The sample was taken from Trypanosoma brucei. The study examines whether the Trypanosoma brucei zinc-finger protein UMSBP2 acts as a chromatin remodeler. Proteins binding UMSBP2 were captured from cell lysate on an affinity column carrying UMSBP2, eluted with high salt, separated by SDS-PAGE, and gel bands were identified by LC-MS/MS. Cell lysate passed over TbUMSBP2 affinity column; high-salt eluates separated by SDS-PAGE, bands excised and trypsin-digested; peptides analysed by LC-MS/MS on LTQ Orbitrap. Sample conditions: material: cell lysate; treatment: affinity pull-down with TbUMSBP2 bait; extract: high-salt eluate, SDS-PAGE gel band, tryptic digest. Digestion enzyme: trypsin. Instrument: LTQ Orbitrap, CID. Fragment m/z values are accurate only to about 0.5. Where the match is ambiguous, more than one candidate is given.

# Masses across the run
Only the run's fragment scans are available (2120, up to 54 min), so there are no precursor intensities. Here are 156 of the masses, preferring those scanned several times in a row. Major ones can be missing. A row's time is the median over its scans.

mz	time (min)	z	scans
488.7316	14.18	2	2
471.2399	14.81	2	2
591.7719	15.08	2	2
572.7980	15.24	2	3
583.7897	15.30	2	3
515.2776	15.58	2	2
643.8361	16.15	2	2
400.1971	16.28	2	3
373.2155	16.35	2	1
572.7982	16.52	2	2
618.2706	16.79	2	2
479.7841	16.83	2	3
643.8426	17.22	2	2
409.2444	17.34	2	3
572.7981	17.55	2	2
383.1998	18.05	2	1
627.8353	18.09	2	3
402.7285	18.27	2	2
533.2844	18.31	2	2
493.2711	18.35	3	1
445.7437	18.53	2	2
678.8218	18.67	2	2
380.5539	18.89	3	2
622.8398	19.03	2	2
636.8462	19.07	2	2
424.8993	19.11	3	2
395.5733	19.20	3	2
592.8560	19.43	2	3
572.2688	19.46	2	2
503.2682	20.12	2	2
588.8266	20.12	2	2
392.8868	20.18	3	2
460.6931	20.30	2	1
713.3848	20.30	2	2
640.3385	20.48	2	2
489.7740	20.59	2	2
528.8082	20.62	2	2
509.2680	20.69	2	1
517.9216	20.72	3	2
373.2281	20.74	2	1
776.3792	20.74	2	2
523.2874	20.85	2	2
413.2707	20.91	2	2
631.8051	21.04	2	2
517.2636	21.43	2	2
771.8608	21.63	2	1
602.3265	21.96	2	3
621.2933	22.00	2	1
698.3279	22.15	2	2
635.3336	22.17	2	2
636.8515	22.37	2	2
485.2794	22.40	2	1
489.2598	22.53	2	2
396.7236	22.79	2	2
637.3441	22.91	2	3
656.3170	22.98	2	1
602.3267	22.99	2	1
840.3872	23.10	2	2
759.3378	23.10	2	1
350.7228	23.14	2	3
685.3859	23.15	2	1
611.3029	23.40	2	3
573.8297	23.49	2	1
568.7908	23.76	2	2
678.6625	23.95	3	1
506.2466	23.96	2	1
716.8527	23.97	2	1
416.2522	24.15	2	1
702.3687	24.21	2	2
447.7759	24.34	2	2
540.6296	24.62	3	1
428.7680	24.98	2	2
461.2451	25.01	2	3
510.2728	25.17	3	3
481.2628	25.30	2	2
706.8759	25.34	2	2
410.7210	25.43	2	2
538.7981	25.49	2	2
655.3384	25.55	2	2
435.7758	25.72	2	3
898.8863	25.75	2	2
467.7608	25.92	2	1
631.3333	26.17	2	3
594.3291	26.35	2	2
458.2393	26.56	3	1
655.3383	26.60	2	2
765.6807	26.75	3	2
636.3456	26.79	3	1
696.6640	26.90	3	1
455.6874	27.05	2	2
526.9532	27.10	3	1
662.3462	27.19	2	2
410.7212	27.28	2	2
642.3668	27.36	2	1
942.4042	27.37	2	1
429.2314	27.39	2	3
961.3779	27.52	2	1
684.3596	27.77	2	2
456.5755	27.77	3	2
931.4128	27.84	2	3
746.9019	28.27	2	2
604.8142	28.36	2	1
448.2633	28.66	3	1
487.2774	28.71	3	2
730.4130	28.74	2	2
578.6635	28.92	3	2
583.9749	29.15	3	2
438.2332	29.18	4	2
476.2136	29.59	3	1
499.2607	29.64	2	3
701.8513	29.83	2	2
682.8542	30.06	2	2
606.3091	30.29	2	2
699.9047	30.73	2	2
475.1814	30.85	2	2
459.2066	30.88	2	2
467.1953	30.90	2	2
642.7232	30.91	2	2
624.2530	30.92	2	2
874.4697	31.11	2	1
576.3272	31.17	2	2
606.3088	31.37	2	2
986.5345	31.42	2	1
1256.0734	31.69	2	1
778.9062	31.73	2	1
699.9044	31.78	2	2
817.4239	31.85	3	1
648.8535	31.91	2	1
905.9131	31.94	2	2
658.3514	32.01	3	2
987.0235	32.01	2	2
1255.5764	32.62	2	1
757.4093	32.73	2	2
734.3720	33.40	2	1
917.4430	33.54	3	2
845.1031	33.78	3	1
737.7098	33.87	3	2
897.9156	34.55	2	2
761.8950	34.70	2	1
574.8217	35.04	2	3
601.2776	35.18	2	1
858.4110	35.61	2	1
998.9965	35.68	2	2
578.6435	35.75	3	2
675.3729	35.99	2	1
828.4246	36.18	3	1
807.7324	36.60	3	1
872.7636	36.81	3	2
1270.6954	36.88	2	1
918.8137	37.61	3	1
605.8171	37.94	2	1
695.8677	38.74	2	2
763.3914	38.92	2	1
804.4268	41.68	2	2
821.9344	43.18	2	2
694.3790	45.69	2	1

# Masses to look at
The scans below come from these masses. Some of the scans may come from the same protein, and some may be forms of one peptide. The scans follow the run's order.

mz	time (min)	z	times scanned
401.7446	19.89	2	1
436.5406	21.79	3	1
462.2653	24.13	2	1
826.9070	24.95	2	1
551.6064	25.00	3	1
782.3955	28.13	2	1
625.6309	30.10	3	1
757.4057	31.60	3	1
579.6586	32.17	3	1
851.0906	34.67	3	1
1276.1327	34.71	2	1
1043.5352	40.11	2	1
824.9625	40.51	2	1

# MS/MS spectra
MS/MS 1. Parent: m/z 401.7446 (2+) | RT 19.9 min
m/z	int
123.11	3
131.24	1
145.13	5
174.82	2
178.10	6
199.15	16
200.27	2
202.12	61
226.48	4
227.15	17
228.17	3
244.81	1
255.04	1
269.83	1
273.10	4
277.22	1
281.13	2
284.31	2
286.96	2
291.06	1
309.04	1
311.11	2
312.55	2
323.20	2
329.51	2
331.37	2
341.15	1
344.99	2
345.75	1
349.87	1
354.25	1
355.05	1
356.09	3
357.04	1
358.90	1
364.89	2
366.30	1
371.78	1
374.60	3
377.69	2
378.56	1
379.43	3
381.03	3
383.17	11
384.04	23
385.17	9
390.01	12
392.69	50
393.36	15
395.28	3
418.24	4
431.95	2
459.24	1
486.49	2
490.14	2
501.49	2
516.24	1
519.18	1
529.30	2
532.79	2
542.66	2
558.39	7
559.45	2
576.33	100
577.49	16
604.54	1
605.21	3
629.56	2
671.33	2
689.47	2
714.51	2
Likeliest peptide: LIGTSGVR (near certain, 99%)
Protein: Uncharacterized protein (Tb09.160.0910, Q38FU7)
Interpreted peaks:
ion	m/z
a2	199.15
b2	227.15
p-H2O(2+)	392.69
y4	418.24
b6	529.30
y6-H2O	558.39
y6-H2O isotope	559.45
y6	576.33
y6 isotope	577.49
y7	689.47

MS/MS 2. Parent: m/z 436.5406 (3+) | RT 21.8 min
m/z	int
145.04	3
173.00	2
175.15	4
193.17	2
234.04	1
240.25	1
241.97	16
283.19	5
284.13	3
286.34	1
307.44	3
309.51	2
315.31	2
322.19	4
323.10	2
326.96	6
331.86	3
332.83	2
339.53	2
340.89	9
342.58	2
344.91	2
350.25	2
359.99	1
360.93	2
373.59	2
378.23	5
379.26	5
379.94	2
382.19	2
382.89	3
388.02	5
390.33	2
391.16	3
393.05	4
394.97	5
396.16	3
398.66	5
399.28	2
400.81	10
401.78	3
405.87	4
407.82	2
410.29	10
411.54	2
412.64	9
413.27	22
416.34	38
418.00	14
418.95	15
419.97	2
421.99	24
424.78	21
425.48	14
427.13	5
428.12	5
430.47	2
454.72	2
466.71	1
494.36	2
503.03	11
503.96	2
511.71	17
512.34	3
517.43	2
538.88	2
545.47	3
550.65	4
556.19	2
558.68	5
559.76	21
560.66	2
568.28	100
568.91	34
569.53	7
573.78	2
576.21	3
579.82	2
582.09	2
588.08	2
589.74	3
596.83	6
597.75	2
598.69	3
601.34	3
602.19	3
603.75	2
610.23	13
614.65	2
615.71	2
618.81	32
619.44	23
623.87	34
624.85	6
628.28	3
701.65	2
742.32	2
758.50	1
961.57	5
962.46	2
Likeliest peptide: no confident match

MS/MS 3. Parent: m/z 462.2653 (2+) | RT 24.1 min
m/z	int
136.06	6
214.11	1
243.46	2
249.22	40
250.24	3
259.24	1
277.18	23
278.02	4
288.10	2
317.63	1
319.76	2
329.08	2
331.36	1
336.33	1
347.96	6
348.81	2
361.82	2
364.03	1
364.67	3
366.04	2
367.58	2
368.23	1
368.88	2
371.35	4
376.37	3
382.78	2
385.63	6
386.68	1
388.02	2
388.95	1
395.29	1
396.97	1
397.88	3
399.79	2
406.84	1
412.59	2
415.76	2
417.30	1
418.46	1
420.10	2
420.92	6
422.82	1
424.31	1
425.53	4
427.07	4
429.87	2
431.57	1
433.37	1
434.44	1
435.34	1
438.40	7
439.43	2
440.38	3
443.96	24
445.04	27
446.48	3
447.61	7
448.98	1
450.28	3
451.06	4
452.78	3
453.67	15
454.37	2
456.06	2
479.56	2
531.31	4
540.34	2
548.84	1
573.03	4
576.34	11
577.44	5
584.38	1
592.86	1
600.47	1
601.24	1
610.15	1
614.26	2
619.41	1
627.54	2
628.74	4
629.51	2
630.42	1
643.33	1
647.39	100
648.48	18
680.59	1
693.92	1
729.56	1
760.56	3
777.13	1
Likeliest peptide: YLASLAGTK (near certain, 99%)
Protein: phosphopyruvate hydratase (Tb10.70.4740, Q38BV6)
Interpreted peaks:
ion	m/z
a2	249.22
b2	277.18
y4	376.37
y6	576.34
y6 isotope	577.44
y7	647.39
y7 isotope	648.48
y8	760.56

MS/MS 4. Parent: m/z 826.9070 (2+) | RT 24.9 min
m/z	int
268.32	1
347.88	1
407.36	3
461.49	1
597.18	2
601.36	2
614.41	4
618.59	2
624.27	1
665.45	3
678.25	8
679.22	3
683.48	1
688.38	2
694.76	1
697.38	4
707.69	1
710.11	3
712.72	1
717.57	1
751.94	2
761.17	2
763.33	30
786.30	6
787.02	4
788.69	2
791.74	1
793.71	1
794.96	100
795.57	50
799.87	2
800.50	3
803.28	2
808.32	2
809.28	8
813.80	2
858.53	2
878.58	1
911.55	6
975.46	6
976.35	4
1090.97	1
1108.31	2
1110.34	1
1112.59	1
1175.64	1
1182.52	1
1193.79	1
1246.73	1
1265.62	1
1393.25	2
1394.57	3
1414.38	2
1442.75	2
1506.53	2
Likeliest peptide: LM[Oxidation]AEGRGEDSLAM[Oxidation]LK (very likely, 90%)
Protein: Paraflagellar rod component (Tb10.6k15.0140, Q389W3)
Interpreted peaks:
ion	m/z
y3	407.36
y6	678.25
y6 isotope	679.22
b9	975.46
b9 isotope	976.35
b14	1506.53

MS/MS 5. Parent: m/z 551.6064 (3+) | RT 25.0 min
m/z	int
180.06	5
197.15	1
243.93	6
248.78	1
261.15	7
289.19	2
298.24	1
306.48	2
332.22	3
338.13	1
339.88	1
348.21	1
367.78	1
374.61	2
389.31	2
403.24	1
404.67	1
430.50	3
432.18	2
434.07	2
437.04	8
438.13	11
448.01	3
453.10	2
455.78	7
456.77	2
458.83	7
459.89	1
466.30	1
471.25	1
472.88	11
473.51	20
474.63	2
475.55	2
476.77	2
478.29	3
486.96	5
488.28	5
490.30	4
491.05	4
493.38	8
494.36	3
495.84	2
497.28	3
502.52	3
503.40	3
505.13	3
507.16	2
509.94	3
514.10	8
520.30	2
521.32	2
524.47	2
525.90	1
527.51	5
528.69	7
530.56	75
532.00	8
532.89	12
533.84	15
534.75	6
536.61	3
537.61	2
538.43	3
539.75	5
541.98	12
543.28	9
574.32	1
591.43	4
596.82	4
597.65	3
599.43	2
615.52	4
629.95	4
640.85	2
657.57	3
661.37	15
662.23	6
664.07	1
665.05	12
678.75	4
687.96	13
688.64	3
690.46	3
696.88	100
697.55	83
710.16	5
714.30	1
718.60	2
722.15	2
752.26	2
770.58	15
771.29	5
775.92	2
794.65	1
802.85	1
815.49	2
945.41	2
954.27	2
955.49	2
Likeliest peptide: LM[Oxidation]AEGRGEDSLAM[Oxidation]LK (near certain, 99%)
Protein: Paraflagellar rod component (Tb10.6k15.0140, Q389W3)
Interpreted peaks:
ion	m/z
b2	261.15
b3	332.22
y4	478.29
b9(2+)	488.28
y5	591.43
y11(2+)	596.82
y12(2+) or y6-NH3	661.37
y13-H2O(2+)	687.96
y13(2+)	696.88
b13(2+)	697.55
y14(2+)	770.58

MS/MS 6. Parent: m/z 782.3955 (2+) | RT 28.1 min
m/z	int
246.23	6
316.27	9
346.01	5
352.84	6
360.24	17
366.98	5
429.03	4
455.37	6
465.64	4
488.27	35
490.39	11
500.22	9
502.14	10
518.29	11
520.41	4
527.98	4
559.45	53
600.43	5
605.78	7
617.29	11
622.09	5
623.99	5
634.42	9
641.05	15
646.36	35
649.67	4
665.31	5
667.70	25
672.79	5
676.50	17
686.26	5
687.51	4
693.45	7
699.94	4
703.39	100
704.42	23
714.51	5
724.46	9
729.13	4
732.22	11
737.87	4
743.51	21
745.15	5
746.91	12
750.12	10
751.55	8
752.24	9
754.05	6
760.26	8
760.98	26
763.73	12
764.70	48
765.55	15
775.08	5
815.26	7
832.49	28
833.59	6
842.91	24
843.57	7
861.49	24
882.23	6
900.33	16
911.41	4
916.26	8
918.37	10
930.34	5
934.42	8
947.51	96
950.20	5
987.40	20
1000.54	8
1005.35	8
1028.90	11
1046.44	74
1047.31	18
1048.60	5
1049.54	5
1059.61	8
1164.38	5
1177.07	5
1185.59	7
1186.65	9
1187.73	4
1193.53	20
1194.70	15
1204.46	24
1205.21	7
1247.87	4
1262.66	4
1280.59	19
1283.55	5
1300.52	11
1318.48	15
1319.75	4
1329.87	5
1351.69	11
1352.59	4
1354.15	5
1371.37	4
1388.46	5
Likeliest peptide: VLASFVDEGSAQNAR (near certain, 99%)
Protein: Uncharacterized protein (Tb09.160.0910, Q38FU7)
Interpreted peaks:
ion	m/z
y2	246.23
y3	360.24
y4	488.27
a5	490.39
b5-H2O	500.22
b5	518.29
y5	559.45
b6	617.29
y12(2+)	641.05
y6	646.36
y13(2+)	676.50
y7-NH3	686.26
y7	703.39
y7 isotope	704.42
b7-H2O	714.51
y8	832.49
y8 isotope	833.59
b8-H2O	843.57
b8	861.49
b9	918.37
y9-NH3	930.34
y9	947.51
b10-H2O	987.40
b10	1005.35
y10	1046.44
y10 isotope	1047.31
a11	1048.60
b12-H2O	1186.65
y11	1193.53
y11 isotope	1194.70
b12	1204.46
y12-H2O	1262.66
y12	1280.59
b13-H2O	1300.52
b13	1318.48
y13	1351.69
y13 isotope	1352.59

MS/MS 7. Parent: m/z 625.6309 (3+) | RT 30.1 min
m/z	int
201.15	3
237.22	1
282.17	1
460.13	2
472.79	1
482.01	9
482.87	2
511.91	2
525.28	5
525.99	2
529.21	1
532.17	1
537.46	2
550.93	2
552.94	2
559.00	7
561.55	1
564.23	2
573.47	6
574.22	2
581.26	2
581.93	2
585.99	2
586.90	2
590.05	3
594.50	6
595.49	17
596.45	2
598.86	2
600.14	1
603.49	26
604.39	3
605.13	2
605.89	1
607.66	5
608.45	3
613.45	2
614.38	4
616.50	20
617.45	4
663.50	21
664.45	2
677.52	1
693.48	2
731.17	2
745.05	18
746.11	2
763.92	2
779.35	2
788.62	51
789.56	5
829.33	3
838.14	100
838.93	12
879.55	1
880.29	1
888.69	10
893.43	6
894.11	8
Likeliest peptide: VTVSYFNDTC[Carbamidomethyl]DELRR (near certain, 99%)
Protein: Paraflagellar rod component (Tb10.6k15.0140, Q389W3)
Interpreted peaks:
ion	m/z
b2	201.15
y13(3+)	559.00
y4	573.47
y9(2+)	590.05
b10(2+)	594.50
y10(2+)	663.50
y11(2+)	745.05
y12(2+)	788.62
y13(2+)	838.14
y14(2+)	888.69

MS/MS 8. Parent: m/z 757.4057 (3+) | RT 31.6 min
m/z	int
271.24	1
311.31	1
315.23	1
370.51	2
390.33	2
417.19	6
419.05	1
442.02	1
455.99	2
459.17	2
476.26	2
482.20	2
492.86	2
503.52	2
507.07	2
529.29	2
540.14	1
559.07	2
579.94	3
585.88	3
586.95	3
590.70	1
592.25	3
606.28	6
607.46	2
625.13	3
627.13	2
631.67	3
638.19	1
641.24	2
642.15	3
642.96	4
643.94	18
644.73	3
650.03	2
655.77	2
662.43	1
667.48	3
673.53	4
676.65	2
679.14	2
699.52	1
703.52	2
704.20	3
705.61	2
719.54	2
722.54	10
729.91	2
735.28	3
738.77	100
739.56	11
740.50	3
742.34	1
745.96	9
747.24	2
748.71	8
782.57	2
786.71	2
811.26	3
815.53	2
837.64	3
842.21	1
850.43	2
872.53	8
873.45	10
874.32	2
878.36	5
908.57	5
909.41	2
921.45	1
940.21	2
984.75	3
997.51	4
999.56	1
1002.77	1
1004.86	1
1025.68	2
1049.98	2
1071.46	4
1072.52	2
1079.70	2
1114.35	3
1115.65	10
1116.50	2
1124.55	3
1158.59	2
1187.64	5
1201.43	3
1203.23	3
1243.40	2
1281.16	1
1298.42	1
Likeliest peptide: none found

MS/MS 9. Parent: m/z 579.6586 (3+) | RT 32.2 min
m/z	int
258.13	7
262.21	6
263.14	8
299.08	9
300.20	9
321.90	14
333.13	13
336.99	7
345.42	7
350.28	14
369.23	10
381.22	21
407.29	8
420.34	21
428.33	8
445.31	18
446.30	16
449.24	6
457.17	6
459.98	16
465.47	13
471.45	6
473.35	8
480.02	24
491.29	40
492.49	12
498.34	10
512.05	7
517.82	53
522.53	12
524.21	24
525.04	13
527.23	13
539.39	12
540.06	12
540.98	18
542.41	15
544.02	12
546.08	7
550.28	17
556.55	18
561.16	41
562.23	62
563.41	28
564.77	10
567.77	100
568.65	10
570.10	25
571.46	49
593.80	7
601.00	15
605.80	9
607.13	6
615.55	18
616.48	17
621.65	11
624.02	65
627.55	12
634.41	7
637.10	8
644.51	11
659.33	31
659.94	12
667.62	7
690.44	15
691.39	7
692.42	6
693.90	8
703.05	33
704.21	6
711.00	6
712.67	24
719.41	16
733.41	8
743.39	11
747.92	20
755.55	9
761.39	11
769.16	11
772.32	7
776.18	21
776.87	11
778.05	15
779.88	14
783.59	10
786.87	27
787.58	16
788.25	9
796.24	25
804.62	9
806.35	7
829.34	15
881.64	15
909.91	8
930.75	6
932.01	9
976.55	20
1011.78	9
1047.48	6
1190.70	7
Likeliest peptide: KSVLQVSSFAQAASSVK (near certain, 99%)
Protein: Paraflagellar rod component (Tb10.6k15.0140, Q389W3)
Interpreted peaks:
ion	m/z
y3	333.13
y8(2+)	381.22
y4	420.34
b4	428.33
y5-H2O	473.35
y5	491.29
y5 isotope	492.49
y10(2+)	498.34
b10(2+)	524.21
y6	562.23
y6 isotope	563.41
b12(2+)	624.02
b13(2+)	659.33
y7	690.44
y7 isotope	691.39
b14(2+)	703.05
y8 or y15(2+)	761.39
b8	829.34
b9	976.55
b10	1047.48

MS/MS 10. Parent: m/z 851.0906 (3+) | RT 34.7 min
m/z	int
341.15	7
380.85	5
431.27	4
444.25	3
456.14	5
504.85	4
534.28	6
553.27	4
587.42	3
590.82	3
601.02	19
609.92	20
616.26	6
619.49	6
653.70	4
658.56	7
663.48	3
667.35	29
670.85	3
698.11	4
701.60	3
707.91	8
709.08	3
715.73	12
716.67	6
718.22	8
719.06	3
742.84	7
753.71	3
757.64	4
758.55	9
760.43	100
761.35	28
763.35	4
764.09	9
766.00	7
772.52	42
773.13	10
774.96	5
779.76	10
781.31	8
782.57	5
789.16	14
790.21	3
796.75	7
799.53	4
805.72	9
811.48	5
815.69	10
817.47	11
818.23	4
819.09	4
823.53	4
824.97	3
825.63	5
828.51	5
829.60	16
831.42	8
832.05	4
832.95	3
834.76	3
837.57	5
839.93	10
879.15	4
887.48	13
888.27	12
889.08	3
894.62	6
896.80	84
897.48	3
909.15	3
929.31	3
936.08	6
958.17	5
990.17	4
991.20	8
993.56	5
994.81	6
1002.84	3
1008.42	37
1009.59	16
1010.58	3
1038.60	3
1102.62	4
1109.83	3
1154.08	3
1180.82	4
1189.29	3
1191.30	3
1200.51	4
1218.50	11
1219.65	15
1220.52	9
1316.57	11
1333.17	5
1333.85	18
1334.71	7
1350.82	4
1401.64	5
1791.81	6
Likeliest peptide: VILHGVVC[Carbamidomethyl]DPENPLFTPEGC[Carbamidomethyl]AAR (near certain, 99%)
Protein: Paraflagellar rod component (Tb10.6k15.0140, Q389W3)
Interpreted peaks:
ion	m/z
y5	534.28
y11-H2O(2+)	601.02
y11(2+)	609.92
b6	619.49
y6	663.48
b13(2+)	715.73
y7	760.43
y7 isotope	761.35
b14(2+)	772.52
y14(2+)	779.76
b16-H2O(2+)	887.48
b16(2+)	896.80
b9	993.56
y9	1008.42
b22(2+)	1189.29
y11	1218.50
b11	1219.65
b11 isotope	1220.52
b12-NH3	1316.57
b12	1333.85
b12 isotope	1334.71
b16	1791.81

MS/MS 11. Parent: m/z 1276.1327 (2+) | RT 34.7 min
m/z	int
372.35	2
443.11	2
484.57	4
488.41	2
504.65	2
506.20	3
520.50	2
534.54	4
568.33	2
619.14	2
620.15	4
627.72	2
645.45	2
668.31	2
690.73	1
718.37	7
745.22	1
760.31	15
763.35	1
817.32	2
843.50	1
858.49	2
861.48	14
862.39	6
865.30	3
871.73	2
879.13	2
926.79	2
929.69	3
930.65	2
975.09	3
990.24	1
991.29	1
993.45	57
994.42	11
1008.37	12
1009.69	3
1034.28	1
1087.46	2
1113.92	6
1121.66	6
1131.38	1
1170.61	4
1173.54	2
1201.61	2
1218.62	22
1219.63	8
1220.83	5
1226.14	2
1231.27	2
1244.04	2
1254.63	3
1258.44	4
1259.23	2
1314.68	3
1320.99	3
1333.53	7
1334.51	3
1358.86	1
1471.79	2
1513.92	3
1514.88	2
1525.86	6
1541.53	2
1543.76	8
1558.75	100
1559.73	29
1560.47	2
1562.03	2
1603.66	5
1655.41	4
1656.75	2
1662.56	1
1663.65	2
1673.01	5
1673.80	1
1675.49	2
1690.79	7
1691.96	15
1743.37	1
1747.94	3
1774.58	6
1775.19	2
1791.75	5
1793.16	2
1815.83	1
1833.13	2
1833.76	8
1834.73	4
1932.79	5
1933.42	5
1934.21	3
The same neutral mass as scan 10, at another charge and at about the same time. The peaks in common include that scan's b9, b12, b16, y7, y9 and y11.
Likeliest peptide: VILHGVVC[Carbamidomethyl]DPENPLFTPEGC[Carbamidomethyl]AAR (near certain, 99%)
Protein: Paraflagellar rod component (Tb10.6k15.0140, Q389W3)
Interpreted peaks:
ion	m/z
b7	718.37
y7	760.31
y8	861.48
y8 isotope	862.39
b9	993.45
b9 isotope	994.42
y9	1008.37
y10	1121.66
y11	1218.62
y12-H2O	1314.68
b12	1333.53
b12 isotope	1334.51
b14-H2O	1525.86
b14	1543.76
y14	1558.75
y14 isotope	1559.73
y15-NH3	1656.75
b15-H2O	1673.01
b15	1690.79
b16	1791.75
y16	1833.76
y16 isotope	1834.73
y17	1932.79

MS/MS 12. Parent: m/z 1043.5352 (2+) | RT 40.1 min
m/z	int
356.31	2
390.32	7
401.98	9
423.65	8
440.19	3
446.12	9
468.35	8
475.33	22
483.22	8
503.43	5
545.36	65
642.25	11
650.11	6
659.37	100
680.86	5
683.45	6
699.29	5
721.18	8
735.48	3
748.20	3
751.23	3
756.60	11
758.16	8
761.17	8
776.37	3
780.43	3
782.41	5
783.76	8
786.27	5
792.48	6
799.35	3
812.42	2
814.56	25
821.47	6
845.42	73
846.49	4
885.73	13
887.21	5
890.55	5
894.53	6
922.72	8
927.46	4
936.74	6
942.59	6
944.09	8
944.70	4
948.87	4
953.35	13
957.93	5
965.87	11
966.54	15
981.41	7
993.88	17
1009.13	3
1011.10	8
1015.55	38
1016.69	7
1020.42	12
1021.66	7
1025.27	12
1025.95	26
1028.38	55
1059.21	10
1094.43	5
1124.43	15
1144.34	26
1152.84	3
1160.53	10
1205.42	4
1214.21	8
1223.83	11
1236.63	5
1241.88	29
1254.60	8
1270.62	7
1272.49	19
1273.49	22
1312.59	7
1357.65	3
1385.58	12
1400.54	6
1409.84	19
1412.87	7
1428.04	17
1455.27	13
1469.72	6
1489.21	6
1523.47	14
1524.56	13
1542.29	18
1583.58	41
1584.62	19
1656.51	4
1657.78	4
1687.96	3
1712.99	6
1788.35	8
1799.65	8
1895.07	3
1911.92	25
Likeliest peptide: LAGGGFPTLQEAVWNPC[Carbamidomethyl]IR (near certain, 99%)
Protein: Paraflagellar rod component (Tb10.6k15.0140, Q389W3)
Interpreted peaks:
ion	m/z
b5	356.31
a6	475.33
b6	503.43
y4	545.36
y5-NH3	642.25
y5	659.37
b8-H2O	683.45
y13(2+)	792.48
b9	814.56
y6	845.42
y6 isotope	846.49
y15(2+)	894.53
y7-NH3	927.46
b10	942.59
y7	944.70
y8	1015.55
y8 isotope	1016.69
b13-H2O	1223.83
b13	1241.88
y10-H2O	1254.60
y10	1272.49
y11	1385.58
b14-H2O	1409.84
y12-NH3	1469.72
y13	1583.58
y13 isotope	1584.62
y14-H2O	1712.99
b18-NH3	1895.07
b18	1911.92

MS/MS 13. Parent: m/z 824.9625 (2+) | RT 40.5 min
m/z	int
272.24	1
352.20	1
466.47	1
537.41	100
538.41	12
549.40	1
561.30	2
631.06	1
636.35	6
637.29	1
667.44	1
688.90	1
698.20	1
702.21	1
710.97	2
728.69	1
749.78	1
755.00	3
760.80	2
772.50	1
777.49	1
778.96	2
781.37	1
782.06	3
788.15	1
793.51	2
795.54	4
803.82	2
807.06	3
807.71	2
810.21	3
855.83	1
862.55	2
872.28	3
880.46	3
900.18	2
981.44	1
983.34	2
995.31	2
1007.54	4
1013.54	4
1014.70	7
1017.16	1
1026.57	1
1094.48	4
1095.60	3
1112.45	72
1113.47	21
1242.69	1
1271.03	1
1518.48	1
Likeliest peptide: EAC[Carbamidomethyl]LVDVLLVPPAPR (near certain, 99%)
Protein: Uncharacterized protein (Tb09.160.0910, Q38FU7)
Interpreted peaks:
ion	m/z
y5	537.41
y5 isotope	538.41
y6	636.35
y6 isotope	637.29
y8	862.55
b9	1013.54
b10-H2O	1094.48
b10	1112.45
b10 isotope	1113.47

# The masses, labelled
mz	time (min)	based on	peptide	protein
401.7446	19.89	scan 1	LIGTSGVR	Uncharacterized protein (Q38FU7)
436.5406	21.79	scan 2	unassigned	-
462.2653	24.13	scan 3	YLASLAGTK	phosphopyruvate hydratase (Q38BV6)
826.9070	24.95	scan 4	LM[Oxidation]AEGRGEDSLAM[Oxidation]LK	Paraflagellar rod component (Q389W3)
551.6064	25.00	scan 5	LM[Oxidation]AEGRGEDSLAM[Oxidation]LK	Paraflagellar rod component (Q389W3)
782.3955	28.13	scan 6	VLASFVDEGSAQNAR	Uncharacterized protein (Q38FU7)
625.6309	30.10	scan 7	VTVSYFNDTC[Carbamidomethyl]DELRR	Paraflagellar rod component (Q389W3)
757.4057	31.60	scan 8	unassigned	-
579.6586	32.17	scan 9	KSVLQVSSFAQAASSVK	Paraflagellar rod component (Q389W3)
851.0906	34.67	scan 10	VILHGVVC[Carbamidomethyl]DPENPLFTPEGC[Carbamidomethyl]AAR	Paraflagellar rod component (Q389W3)
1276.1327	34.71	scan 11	VILHGVVC[Carbamidomethyl]DPENPLFTPEGC[Carbamidomethyl]AAR	Paraflagellar rod component (Q389W3)
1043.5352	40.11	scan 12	LAGGGFPTLQEAVWNPC[Carbamidomethyl]IR	Paraflagellar rod component (Q389W3)
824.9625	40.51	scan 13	EAC[Carbamidomethyl]LVDVLLVPPAPR	Uncharacterized protein (Q38FU7)

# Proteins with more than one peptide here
- Scans 1, 6 and 13: 3 peptides of Uncharacterized protein (Tb09.160.0910, Q38FU7). These scans cover residues 157-171, 241-255 and 262-269 of its 276 residues.
- Scans 4, 5, 7, 9, 10, 11 and 12: 5 peptides of Paraflagellar rod component (Tb10.6k15.0140, Q389W3). These scans cover residues 134-156, 163-177, 188-206, 256-270 and 313-329 of its 331 residues.